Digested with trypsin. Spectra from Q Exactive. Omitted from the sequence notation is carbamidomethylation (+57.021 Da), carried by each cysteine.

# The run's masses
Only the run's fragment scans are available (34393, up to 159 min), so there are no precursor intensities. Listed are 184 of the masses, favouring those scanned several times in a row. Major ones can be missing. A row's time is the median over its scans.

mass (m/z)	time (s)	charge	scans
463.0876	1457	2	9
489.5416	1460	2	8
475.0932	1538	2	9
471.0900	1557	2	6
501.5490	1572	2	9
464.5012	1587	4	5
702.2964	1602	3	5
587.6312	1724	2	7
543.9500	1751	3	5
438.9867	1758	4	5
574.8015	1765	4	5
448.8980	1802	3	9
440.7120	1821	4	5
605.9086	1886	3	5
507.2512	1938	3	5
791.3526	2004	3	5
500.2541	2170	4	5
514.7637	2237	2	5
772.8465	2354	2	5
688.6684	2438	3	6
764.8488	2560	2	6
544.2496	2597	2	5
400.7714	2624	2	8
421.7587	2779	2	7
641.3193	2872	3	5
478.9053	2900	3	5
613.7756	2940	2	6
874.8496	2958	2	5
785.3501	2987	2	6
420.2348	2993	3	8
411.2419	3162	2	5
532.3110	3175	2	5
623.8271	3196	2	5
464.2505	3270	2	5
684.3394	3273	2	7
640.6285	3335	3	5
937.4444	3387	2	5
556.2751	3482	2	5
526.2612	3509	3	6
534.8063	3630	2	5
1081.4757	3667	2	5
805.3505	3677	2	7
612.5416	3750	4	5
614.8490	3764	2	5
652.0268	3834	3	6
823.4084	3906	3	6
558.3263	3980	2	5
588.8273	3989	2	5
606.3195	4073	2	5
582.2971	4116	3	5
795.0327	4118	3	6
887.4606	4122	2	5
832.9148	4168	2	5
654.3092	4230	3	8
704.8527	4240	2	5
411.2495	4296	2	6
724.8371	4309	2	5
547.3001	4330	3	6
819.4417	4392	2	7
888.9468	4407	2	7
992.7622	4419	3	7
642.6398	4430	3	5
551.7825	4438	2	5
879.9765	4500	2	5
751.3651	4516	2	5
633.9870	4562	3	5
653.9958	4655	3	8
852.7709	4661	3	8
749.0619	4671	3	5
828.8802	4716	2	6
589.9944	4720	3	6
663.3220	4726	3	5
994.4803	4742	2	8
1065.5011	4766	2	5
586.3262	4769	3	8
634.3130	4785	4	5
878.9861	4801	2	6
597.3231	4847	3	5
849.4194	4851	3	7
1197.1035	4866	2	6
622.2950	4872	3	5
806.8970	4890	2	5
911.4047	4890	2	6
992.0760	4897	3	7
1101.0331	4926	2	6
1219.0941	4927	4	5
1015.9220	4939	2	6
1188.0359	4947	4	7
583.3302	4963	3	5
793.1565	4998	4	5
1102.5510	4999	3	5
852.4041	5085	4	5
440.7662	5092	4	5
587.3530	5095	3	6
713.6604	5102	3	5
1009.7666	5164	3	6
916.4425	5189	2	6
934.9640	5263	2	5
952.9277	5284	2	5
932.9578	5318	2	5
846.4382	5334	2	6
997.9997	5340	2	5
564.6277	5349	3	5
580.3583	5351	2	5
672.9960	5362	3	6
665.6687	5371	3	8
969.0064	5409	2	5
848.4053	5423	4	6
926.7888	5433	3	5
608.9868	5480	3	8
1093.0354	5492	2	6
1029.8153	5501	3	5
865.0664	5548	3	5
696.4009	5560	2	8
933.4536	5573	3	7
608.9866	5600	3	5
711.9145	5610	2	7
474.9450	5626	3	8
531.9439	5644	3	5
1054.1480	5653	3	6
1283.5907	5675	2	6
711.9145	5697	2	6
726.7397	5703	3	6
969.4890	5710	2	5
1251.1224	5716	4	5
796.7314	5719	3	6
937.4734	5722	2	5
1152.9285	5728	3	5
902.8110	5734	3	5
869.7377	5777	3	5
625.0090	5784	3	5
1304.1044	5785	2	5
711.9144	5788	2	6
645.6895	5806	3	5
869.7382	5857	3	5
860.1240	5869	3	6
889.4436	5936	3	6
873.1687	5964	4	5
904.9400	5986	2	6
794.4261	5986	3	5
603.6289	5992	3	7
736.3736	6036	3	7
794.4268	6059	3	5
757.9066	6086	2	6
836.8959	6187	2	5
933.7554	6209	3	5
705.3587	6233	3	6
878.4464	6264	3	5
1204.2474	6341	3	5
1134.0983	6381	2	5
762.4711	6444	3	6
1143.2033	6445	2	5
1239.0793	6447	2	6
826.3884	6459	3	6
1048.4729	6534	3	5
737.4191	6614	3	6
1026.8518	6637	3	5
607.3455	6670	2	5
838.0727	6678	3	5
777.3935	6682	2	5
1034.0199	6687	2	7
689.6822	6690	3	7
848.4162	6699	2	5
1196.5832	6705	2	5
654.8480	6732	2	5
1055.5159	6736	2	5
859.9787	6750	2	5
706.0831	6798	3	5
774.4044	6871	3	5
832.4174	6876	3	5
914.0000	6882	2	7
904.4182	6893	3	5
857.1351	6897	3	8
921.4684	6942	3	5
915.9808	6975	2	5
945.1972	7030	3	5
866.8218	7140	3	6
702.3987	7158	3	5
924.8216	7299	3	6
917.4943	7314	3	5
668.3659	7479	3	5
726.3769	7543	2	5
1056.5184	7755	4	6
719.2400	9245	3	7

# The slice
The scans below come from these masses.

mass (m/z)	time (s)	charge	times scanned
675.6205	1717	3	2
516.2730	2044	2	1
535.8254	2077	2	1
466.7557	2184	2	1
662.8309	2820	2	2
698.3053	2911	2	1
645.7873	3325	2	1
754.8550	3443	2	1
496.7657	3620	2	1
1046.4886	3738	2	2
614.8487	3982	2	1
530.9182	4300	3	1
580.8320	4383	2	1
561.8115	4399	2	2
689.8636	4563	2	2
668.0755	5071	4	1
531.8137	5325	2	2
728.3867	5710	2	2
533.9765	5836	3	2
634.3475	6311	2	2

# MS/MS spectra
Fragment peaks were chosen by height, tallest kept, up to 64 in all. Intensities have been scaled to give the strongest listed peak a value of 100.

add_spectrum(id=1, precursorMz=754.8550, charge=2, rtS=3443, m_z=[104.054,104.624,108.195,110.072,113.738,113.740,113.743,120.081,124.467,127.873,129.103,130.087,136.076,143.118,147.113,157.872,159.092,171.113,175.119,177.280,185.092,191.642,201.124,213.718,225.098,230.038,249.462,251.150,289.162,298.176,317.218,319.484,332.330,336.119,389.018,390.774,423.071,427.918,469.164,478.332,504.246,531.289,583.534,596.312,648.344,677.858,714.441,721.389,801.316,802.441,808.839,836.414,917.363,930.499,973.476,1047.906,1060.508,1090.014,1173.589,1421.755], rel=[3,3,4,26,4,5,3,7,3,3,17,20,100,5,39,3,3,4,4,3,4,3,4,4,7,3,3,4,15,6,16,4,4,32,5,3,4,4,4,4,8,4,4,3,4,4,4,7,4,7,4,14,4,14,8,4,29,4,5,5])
Best hit: DGYISHDEFQGLK
ID confidence: confident, 99%
Lower-ranked matches: n/a
Fragment matches:
147.11	y1
317.22	y3
721.39	y6
836.41	y7
973.48	y8
1060.51	y9
1173.59	y10
336.12	b3
917.36	b8
129.10	y1-H2O
130.09	y1-NH3
143.12	GL-CO internal
171.11	GL internal
201.12	IS internal
225.10	SH internal
110.07	imm(H)
120.08	imm(F)
136.08	imm(Y)

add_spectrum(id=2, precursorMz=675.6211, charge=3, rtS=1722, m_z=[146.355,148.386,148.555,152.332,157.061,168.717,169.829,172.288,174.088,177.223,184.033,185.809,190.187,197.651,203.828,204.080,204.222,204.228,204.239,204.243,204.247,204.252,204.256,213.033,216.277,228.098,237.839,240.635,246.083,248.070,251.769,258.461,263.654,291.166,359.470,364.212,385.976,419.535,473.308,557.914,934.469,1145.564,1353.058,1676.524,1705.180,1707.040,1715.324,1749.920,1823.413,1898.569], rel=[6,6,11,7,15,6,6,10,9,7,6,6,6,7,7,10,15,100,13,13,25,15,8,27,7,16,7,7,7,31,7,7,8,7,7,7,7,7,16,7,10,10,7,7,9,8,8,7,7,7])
Best hit: SCACGETNPNSCVDPTKK
ID confidence: possible, 60%
Lower-ranked matches: n/a
Fragment matches:
473.31	y4
934.47	y8
1145.56	y10
248.07	b2

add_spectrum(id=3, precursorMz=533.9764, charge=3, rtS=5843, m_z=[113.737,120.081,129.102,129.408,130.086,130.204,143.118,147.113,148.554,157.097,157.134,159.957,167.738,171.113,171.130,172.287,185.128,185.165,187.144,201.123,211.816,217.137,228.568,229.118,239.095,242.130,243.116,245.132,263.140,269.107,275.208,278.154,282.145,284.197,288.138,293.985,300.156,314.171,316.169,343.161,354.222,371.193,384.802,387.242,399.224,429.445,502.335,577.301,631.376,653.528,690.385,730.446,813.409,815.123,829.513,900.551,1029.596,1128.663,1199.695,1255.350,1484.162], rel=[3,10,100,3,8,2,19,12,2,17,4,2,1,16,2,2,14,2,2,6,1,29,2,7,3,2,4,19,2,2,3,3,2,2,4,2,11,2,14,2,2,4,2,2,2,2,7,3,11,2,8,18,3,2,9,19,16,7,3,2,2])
Best hit: GVMLAVEAVVENLKK
ID confidence: confident, 99%
Lower-ranked matches: n/a
Fragment matches:
147.11	y1
275.21	y2
502.34	y4
631.38	y5
730.45	y6
829.51	y7
900.55	y8
1029.60	y9
1128.66	y10
1199.70	y11
157.10	b2
288.14	b3
130.09	y1-NH3
129.10	a2
143.12	AV-CO internal
157.13	LA-CO internal
171.11	AV internal
185.13	LA internal
201.12	VE-CO internal
217.14	ML-CO internal
229.12	VE internal
245.13	ML internal
282.15	AVE-H2O internal
284.20	LAV internal
300.16	AVE internal
316.17	MLA internal
343.16	VEN internal
371.19	AVEA internal
399.22	VEAV internal

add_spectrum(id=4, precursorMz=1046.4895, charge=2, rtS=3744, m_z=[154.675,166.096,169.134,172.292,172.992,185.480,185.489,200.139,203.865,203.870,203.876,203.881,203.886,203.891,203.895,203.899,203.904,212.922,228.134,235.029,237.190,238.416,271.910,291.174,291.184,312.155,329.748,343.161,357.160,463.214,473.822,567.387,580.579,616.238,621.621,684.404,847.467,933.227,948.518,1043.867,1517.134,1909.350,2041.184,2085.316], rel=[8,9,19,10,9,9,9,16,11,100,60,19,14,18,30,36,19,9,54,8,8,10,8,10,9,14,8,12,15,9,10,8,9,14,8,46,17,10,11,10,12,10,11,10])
Best hit: NLDPVCGSDGETYPNAAALK
ID confidence: probable, 90%
Lower-ranked matches: n/a
Fragment matches:
684.40	y7
847.47	y8
948.52	y9
228.13	b2
343.16	b3
200.14	a2
312.16	DPV internal
357.16	PVC internal
616.24	PVCGSD internal

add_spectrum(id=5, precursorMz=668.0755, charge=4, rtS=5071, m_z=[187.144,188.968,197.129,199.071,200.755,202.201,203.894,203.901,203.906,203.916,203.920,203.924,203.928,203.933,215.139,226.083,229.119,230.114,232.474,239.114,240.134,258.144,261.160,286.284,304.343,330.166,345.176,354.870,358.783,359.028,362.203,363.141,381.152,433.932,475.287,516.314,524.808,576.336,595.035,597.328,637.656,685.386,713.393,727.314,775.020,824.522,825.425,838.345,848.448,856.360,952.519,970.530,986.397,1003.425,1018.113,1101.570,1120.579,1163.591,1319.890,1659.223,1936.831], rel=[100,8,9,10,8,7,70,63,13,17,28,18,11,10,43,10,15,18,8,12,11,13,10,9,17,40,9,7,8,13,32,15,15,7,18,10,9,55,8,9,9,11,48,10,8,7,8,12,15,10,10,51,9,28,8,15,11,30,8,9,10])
Best hit: ENHGDVGFFHTIDVMGSLHTLSQK
ID confidence: probable, 90%
Lower-ranked matches: n/a
Fragment matches:
362.20	y3
475.29	y4
576.34	y5
713.39	y6
970.53	y9
1101.57	y10
381.15	b3
856.36	b8
1003.43	b9
258.14	y2-NH3
345.18	y3-NH3
952.52	y9-H2O
825.43	y15-NH3++
226.08	b2-H2O
363.14	b3-H2O
838.35	b8-H2O
986.40	b9-NH3
330.17	TID internal

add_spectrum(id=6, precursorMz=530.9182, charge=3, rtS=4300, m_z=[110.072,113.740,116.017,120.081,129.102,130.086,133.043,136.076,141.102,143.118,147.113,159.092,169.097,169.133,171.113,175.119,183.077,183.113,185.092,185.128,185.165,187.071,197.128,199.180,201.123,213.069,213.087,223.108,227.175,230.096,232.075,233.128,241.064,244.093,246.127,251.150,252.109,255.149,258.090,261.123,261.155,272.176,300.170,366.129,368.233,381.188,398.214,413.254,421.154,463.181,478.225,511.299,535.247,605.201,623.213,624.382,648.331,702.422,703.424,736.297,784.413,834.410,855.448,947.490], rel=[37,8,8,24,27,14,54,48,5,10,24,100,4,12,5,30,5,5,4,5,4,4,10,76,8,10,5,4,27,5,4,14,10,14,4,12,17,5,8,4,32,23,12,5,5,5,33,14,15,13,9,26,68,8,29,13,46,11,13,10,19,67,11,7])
Best hit: CPYSDIACLLHNK
ID confidence: confident, 99%
Lower-ranked matches: n/a
Fragment matches:
147.11	y1
261.16	y2
398.21	y3
511.30	y4
624.38	y5
784.41	y6
855.45	y7
258.09	b2
421.15	b3
623.21	b5
736.30	b6
129.10	y1-H2O
130.09	y1-NH3
381.19	y3-NH3
605.20	b5-H2O
133.04	a1
230.10	a2
366.13	YSD internal
463.18	PYSD internal
110.07	imm(H)
136.08	imm(Y)

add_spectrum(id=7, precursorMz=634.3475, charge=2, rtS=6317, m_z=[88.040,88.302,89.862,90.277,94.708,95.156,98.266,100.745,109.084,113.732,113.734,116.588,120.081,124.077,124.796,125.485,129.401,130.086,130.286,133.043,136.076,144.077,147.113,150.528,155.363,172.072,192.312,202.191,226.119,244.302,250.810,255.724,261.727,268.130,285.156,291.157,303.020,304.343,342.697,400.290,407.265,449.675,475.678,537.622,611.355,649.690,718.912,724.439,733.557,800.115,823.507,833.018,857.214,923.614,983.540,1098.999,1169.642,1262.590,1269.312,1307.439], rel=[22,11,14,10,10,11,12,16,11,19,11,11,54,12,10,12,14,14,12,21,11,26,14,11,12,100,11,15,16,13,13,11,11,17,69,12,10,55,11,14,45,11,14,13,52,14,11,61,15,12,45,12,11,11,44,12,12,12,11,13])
Best hit: NGLCVLGFFLK
ID confidence: confident, 99%
Lower-ranked matches: n/a
Fragment matches:
147.11	y1
407.27	y3
611.36	y5
724.44	y6
823.51	y7
983.54	y8
172.07	b2
285.16	b3
130.09	y1-NH3
268.13	b3-NH3
144.08	a2
120.08	imm(F)
133.04	imm(C(cam))

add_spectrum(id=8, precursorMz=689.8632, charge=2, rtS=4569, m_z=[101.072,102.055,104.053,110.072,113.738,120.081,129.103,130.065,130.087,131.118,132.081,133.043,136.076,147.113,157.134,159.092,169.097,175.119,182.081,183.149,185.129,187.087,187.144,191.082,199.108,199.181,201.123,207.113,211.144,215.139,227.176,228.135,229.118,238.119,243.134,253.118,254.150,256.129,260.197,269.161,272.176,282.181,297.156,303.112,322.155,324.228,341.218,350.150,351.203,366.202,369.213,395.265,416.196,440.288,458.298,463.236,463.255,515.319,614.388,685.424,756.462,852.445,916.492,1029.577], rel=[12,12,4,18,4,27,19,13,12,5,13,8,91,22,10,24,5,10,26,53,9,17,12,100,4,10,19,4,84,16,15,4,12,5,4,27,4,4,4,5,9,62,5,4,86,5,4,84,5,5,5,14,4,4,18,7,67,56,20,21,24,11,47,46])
Best hit: YWLCAAVGPTIK
ID confidence: confident, 99%
Lower-ranked matches: n/a
Fragment matches:
147.11	y1
260.20	y2
458.30	y4
515.32	y5
614.39	y6
685.42	y7
756.46	y8
916.49	y9
1029.58	y10
350.15	b2
463.24	b3
129.10	y1-H2O
130.09	y1-NH3
440.29	y4-H2O
322.16	a2
187.14	TI-CO internal
199.11	PT internal
215.14	TI internal
228.14	AVG internal
238.12	GPT-H2O internal
254.15	VGP internal
256.13	GPT internal
303.11	CAA internal
369.21	GPTI internal
416.20	LCAA internal
133.04	imm(C(cam))
136.08	imm(Y)
159.09	imm(W)

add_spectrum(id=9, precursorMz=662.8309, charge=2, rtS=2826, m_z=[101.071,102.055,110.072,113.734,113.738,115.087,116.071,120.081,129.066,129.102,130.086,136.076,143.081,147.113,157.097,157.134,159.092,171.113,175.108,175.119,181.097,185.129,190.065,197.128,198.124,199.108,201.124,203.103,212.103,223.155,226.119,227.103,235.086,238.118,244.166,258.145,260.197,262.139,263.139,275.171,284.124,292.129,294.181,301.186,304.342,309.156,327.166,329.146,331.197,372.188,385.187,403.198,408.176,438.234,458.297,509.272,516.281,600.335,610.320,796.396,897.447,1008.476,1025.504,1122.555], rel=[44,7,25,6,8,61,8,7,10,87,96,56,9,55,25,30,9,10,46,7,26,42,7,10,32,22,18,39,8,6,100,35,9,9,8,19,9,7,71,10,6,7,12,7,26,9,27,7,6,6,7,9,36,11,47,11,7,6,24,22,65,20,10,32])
Best hit: TTPQTWTAYQK
ID confidence: confident, 99%
Lower-ranked matches: n/a
Fragment matches:
147.11	y1
275.17	y2
438.23	y3
509.27	y4
610.32	y5
796.40	y6
897.45	y7
1025.50	y8
1122.56	y9
203.10	b2
129.10	y1-H2O
130.09	y1-NH3
258.15	y2-NH3
1008.48	y8-NH3
175.11	a2
309.16	TPQ-H2O internal
327.17	TPQ internal
101.07	imm(Q)
136.08	imm(Y)
159.09	imm(W)

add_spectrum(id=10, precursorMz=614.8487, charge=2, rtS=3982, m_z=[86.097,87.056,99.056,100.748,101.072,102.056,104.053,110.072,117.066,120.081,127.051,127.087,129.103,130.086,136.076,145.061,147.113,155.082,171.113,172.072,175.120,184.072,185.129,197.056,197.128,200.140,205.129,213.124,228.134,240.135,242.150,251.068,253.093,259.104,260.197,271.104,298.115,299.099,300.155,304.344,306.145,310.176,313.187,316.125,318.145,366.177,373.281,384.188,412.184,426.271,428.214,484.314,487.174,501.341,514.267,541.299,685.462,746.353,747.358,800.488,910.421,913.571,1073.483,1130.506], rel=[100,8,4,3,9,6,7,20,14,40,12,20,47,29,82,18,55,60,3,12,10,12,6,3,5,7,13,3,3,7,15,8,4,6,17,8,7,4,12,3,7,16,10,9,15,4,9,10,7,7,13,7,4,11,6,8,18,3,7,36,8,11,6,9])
Best hit: GSGNLDAIQIIK
ID confidence: confident, 99%
Lower-ranked matches: n/a
Fragment matches:
147.11	y1
260.20	y2
373.28	y3
501.34	y4
685.46	y6
800.49	y7
913.57	y8
145.06	b2
316.13	b4
129.10	y1-H2O
130.09	y1-NH3
484.31	y4-NH3
127.05	b2-H2O
184.07	b3-H2O
298.12	b4-H2O
299.10	b4-NH3
412.18	b5-NH3
117.07	a2
259.10	SGN internal
300.16	LDA internal
313.19	AIQ internal
426.27	AIQI internal
428.21	DAIQ internal
86.10	imm(L/I)
87.06	imm(N)
101.07	imm(Q)

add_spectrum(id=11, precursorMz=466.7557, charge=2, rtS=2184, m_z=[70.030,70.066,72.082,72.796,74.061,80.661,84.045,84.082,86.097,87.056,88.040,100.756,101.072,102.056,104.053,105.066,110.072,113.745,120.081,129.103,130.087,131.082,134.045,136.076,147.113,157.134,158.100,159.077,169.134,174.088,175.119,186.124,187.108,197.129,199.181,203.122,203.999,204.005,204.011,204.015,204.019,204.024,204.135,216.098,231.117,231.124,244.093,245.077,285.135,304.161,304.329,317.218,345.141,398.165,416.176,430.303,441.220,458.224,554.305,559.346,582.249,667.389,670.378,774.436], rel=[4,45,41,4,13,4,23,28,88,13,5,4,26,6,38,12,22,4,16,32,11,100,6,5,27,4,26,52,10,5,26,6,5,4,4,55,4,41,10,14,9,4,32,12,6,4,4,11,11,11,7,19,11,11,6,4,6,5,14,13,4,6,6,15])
Best hit: SASQEILGK
ID confidence: confident, 99%
Lower-ranked matches: n/a
Fragment matches:
147.11	y1
204.14	y2
317.22	y3
430.30	y4
559.35	y5
774.44	y7
159.08	b2
129.10	y1-H2O
130.09	y1-NH3
186.12	y2-H2O
187.11	y2-NH3
670.38	y6-NH3
131.08	a2
345.14	SQE internal
416.18	ASQE internal
458.22	SQEI internal
84.05	imm(E-H2O)
84.08	imm(K-NH3)
86.10	imm(L/I)
101.07	imm(Q)
102.06	imm(E)

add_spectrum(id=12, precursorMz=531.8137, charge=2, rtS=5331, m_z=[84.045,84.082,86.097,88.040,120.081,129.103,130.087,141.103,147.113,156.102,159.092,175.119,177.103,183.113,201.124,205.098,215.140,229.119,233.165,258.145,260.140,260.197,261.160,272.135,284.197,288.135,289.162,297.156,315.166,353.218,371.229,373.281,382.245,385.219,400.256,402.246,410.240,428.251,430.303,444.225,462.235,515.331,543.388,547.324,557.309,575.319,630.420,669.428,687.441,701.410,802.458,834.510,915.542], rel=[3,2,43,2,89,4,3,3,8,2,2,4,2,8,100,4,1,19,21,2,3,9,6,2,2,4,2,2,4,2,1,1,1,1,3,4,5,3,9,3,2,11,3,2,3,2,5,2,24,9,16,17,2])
Best hit: DLFGSIGIIK
ID confidence: confident, 99%
Lower-ranked matches: n/a
Fragment matches:
147.11	y1
260.20	y2
373.28	y3
430.30	y4
543.39	y5
630.42	y6
687.44	y7
834.51	y8
229.12	b2
129.10	y1-H2O
130.09	y1-NH3
669.43	y7-H2O
88.04	a1
201.12	a2
177.10	FG-CO internal
205.10	FG internal
258.15	GSI internal
284.20	IGI internal
315.17	GSIG internal
371.23	SIGI internal
84.08	imm(K-NH3)
86.10	imm(L/I)
120.08	imm(F)
Probable co-eluting peptide: FLTWLLNR (2+, m/z 531.81): y1 175.12, b2 261.16, y2 289.16, y3 402.25, y4 515.33, y5 701.41, y6 802.46, y7 915.54

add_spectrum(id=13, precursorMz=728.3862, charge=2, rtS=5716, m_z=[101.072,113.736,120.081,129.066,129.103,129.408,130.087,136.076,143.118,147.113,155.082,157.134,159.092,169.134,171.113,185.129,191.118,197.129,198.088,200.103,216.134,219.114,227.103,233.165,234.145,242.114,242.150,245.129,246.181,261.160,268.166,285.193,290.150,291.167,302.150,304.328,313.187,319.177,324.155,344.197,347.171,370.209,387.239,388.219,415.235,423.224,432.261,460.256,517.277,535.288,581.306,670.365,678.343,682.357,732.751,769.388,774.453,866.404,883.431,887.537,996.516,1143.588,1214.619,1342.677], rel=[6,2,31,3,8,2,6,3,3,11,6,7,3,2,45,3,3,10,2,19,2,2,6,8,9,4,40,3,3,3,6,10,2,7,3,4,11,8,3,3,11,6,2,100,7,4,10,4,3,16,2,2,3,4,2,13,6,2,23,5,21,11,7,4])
Best hit: IGAAFLNSFFPGSK
ID confidence: confident, 99%
Lower-ranked matches: n/a
Fragment matches:
147.11	y1
234.15	y2
291.17	y3
388.22	y4
535.29	y5
682.36	y6
769.39	y7
883.43	y8
996.52	y9
1143.59	y10
1214.62	y11
1342.68	y13
171.11	b2
242.15	b3
313.19	b4
460.26	b5
129.10	y1-H2O
130.09	y1-NH3
216.13	y2-H2O
370.21	y4-H2O
517.28	y5-H2O
866.40	y8-NH3
143.12	a2
285.19	a4
432.26	a5
101.07	GA-CO internal
129.07	GA internal
155.08	PG internal
191.12	AF-CO internal
200.10	GAA internal
219.11	AF internal
233.17	FL-CO internal
242.11	PGS internal
245.13	FP internal
261.16	FL internal
290.15	AAF internal
302.15	FPG internal
347.17	GAAF internal
120.08	imm(F)

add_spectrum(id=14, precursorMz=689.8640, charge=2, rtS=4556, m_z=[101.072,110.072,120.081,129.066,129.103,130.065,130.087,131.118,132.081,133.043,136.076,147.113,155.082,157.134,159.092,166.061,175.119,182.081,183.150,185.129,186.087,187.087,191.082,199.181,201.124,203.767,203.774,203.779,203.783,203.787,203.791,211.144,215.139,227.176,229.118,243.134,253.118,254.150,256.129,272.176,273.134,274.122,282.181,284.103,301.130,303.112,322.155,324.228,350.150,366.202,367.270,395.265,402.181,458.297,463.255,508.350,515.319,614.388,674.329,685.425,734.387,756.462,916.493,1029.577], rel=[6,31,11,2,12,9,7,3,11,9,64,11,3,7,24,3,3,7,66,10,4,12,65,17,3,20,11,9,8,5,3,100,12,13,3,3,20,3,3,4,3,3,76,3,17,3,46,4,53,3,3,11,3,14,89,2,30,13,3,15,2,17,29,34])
The same precursor as scan 8 and at about the same time. Shared peaks include scan 8's y1, y4, y5, y6, y7, y8, y9 and y10.
Best hit: YWLCAAVGPTIK
ID confidence: confident, 99%
Lower-ranked matches: n/a
Fragment matches:
147.11	y1
458.30	y4
515.32	y5
614.39	y6
685.43	y7
756.46	y8
916.49	y9
1029.58	y10
350.15	b2
129.10	y1-H2O
130.09	y1-NH3
322.16	a2
254.15	VGP internal
256.13	GPT internal
303.11	CAA internal
402.18	CAAV internal
133.04	imm(C(cam))
136.08	imm(Y)
159.09	imm(W)

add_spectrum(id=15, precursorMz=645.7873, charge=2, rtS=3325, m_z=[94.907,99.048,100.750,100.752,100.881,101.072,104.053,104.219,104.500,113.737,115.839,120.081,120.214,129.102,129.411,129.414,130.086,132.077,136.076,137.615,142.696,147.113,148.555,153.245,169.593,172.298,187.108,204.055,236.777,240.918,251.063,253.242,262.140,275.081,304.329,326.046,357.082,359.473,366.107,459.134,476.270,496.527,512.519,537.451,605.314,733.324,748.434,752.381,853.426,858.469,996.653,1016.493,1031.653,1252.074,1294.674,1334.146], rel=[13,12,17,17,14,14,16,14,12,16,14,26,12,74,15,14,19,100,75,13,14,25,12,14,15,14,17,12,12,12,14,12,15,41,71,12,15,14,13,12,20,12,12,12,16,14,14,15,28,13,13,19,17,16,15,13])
Best hit: NCYTFETIDK
ID confidence: confident, 99%
Lower-ranked matches: n/a
Fragment matches:
147.11	y1
262.14	y2
476.27	y4
605.31	y5
752.38	y6
853.43	y7
1016.49	y8
275.08	b2
129.10	y1-H2O
130.09	y1-NH3
120.08	imm(F)
136.08	imm(Y)

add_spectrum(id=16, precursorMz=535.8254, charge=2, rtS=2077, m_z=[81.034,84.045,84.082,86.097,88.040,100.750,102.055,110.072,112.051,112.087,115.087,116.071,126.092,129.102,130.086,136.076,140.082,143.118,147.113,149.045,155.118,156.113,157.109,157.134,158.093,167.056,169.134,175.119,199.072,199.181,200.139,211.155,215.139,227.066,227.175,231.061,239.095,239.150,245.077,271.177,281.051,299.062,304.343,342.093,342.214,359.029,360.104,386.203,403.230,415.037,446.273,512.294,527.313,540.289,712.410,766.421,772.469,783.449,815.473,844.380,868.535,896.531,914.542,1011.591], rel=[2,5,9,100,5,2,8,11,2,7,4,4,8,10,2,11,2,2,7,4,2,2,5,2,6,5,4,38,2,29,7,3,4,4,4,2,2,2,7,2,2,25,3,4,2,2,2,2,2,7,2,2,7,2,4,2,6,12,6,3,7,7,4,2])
Best hit: RVQQLSAIR
ID confidence: confident, 99%
Lower-ranked matches: n/a
Fragment matches:
175.12	y1
446.27	y4
815.47	y7
914.54	y8
512.29	b4
712.41	b6
783.45	b7
896.53	b8
157.11	y1-H2O
158.09	y1-NH3
271.18	y2-NH3
342.21	y3-NH3
239.15	b2-NH3
766.42	b7-NH3
868.54	a8
527.31	p-NH3++
84.05	imm(Q-NH3)
86.10	imm(L/I)
112.09	imm(R-NH3)

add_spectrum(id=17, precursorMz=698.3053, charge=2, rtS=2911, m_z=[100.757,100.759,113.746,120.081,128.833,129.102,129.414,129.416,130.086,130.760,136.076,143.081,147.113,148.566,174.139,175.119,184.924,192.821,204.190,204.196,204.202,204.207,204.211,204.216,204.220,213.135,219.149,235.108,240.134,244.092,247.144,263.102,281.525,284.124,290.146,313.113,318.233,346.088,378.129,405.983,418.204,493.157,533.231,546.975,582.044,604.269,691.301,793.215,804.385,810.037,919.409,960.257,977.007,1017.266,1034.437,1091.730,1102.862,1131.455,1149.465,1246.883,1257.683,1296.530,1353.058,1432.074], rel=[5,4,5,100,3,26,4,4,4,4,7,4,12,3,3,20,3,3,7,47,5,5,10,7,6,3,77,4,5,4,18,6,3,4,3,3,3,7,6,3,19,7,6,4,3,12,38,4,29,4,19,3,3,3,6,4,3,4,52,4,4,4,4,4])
Best hit: VFDDDLSADQDR
ID confidence: confident, 99%
Lower-ranked matches: n/a
Fragment matches:
175.12	y1
290.15	y2
418.20	y3
533.23	y4
604.27	y5
691.30	y6
804.39	y7
919.41	y8
1034.44	y9
1149.47	y10
1296.53	y11
247.14	b2
1131.46	y10-H2O
219.15	a2
235.11	FD-CO internal
244.09	DQ internal
263.10	FD internal
346.09	DDD internal
378.13	FDD internal
493.16	FDDD internal
120.08	imm(F)

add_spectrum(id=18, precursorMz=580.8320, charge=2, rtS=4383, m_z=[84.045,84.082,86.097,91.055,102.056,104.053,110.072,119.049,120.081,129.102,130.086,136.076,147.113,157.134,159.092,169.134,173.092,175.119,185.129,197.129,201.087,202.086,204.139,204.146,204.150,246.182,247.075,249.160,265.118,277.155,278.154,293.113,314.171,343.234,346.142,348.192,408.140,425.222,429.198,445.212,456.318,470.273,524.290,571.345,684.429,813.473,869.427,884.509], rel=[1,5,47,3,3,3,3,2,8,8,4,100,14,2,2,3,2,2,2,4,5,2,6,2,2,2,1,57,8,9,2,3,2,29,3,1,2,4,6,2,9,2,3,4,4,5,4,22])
Best hit: YIAELDLPVK
ID confidence: confident, 99%
Lower-ranked matches: n/a
Fragment matches:
147.11	y1
246.18	y2
343.23	y3
456.32	y4
571.35	y5
684.43	y6
813.47	y7
884.51	y8
277.16	b2
348.19	b3
129.10	y1-H2O
130.09	y1-NH3
249.16	a2
157.13	IA-CO internal
169.13	PV-CO internal
173.09	AE-CO internal
185.13	IA internal
197.13	PV internal
201.09	AE internal
314.17	IAE internal
429.20	AELD internal
84.05	imm(E-H2O)
84.08	imm(K-NH3)
86.10	imm(L/I)
102.06	imm(E)
136.08	imm(Y)

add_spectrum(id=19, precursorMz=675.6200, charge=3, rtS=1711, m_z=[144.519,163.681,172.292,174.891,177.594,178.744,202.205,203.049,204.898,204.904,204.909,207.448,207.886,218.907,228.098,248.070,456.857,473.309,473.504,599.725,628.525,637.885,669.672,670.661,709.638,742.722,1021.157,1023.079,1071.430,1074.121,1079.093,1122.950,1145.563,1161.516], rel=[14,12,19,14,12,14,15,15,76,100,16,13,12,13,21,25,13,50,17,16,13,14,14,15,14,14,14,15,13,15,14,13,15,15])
Best hit: SCACGETNPNSCVDPTKK
ID confidence: possible, 60%
Lower-ranked matches: n/a
Fragment matches:
473.31	y4
1145.56	y10
248.07	b2

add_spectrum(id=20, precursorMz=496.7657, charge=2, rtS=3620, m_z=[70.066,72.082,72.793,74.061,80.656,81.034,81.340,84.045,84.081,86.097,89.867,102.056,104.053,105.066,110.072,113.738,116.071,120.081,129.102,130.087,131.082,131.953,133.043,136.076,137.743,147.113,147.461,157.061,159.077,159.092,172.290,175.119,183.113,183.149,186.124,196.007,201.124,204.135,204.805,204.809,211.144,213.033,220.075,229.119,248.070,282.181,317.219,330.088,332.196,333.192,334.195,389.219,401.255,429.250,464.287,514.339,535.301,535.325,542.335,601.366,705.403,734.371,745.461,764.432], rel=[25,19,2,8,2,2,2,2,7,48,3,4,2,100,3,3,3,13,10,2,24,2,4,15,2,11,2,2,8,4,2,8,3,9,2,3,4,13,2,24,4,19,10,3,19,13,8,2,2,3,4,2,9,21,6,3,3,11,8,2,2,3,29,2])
Best hit: SCPIAFIGK
ID confidence: confident, 99%
Lower-ranked matches: n/a
Fragment matches:
147.11	y1
204.14	y2
317.22	y3
464.29	y4
535.33	y5
745.46	y7
248.07	b2
129.10	y1-H2O
130.09	y1-NH3
186.12	y2-H2O
220.08	a2
282.18	PIA internal
332.20	IAF internal
389.22	AFIG internal
429.25	PIAF internal
542.34	PIAFI internal
70.07	imm(P)
84.08	imm(K-NH3)
86.10	imm(L/I)
120.08	imm(F)
133.04	imm(C(cam))

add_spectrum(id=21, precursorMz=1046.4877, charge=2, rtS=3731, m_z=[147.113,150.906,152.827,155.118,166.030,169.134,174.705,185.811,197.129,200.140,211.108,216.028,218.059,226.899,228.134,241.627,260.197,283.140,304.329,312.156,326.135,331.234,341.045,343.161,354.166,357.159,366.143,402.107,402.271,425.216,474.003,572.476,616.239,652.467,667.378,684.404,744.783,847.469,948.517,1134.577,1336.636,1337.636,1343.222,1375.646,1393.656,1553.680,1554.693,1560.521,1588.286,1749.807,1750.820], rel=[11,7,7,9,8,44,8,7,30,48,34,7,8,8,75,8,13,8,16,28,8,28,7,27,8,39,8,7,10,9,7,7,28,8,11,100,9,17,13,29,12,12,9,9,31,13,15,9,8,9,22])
Same precursor as scan 4 and at about the same time. Shared peaks include that scan's b2, b3, y7, y8 and y9.
Best hit: NLDPVCGSDGETYPNAAALK
ID confidence: confident, 99%
Lower-ranked matches: n/a
Fragment matches:
147.11	y1
260.20	y2
331.23	y3
402.27	y4
684.40	y7
847.47	y8
948.52	y9
1134.58	y11
1336.64	y13
1393.66	y14
1553.68	y15
1749.81	y17
228.13	b2
343.16	b3
667.38	y7-NH3
1375.65	y14-H2O
211.11	b2-NH3
326.14	b3-NH3
200.14	a2
169.13	PV-CO internal
197.13	PV internal
218.06	CG internal
283.14	PNA internal
312.16	DPV internal
357.16	PVC internal
425.22	PNAAA internal
616.24	PVCGSD internal
1337.64	y13 M+1
1554.69	y15 M+1

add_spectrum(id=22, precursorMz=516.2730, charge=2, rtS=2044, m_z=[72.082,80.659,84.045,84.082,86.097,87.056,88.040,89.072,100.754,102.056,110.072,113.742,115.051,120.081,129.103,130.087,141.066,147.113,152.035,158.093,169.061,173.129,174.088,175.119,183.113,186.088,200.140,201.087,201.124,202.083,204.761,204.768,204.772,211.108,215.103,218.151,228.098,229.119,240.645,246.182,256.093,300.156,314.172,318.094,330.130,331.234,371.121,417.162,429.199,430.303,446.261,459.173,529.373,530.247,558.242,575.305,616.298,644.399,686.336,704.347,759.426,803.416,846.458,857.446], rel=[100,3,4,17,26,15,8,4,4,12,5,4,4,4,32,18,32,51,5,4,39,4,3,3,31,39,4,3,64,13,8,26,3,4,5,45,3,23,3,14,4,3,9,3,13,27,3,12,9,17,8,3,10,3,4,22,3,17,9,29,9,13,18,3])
Best hit: ANSDDVVIAK
ID confidence: confident, 99%
Lower-ranked matches: n/a
Fragment matches:
147.11	y1
218.15	y2
331.23	y3
430.30	y4
529.37	y5
644.40	y6
759.43	y7
846.46	y8
186.09	b2
129.10	y1-H2O
130.09	y1-NH3
200.14	y2-H2O
201.12	y2-NH3
169.06	b2-NH3
256.09	b3-NH3
371.12	b4-NH3
158.09	a2
174.09	NS-CO internal
202.08	NS internal
215.10	DV internal
314.17	DVV internal
318.09	SDD internal
330.13	DDV internal
417.16	SDDV internal
429.20	DDVV internal
72.08	imm(V)
84.08	imm(K-NH3)
86.10	imm(L/I)
87.06	imm(N)
88.04	imm(D)

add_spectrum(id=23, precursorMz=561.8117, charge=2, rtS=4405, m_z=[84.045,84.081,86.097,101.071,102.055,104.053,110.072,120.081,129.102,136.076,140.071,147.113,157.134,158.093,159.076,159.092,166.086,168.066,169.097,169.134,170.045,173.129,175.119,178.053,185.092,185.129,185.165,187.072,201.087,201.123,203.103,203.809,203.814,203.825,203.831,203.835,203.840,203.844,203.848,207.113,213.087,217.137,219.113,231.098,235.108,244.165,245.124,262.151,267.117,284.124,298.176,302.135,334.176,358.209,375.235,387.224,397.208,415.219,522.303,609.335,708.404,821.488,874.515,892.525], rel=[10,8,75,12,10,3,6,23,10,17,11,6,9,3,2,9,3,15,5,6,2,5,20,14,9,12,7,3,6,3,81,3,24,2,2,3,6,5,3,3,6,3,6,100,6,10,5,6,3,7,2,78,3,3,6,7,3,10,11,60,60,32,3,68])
Best hit: TEALVSFISR
ID confidence: confident, 99%
Lower-ranked matches: n/a
Fragment matches:
175.12	y1
262.15	y2
375.24	y3
522.30	y4
609.34	y5
708.40	y6
821.49	y7
892.53	y8
231.10	b2
302.14	b3
415.22	b4
158.09	y1-NH3
245.12	y2-NH3
358.21	y3-NH3
874.52	y8-H2O
213.09	b2-H2O
284.12	b3-H2O
397.21	b4-H2O
203.10	a2
387.22	a4
157.13	AL-CO internal
173.13	IS-CO internal
185.13	AL internal
201.09	EA internal
201.12	IS internal
207.11	SF-CO internal
235.11	SF internal
334.18	VSF internal
84.05	imm(E-H2O)
86.10	imm(L/I)
102.06	imm(E)
120.08	imm(F)

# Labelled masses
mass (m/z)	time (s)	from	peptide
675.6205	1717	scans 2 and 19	SCACGETNPNSCVDPTKK (uncertain)
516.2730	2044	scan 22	ANSDDVVIAK
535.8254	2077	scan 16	RVQQLSAIR
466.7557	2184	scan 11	SASQEILGK
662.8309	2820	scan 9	TTPQTWTAYQK
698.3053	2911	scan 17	VFDDDLSADQDR
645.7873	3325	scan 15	NCYTFETIDK
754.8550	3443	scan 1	DGYISHDEFQGLK
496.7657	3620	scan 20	SCPIAFIGK
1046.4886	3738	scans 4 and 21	NLDPVCGSDGETYPNAAALK
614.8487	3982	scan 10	GSGNLDAIQIIK
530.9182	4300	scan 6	CPYSDIACLLHNK
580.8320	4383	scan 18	YIAELDLPVK
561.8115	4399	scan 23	TEALVSFISR
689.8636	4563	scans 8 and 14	YWLCAAVGPTIK
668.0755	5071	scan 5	ENHGDVGFFHTIDVMGSLHTLSQK
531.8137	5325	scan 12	DLFGSIGIIK
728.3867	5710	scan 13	IGAAFLNSFFPGSK
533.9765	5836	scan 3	GVMLAVEAVVENLKK
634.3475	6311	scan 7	NGLCVLGFFLK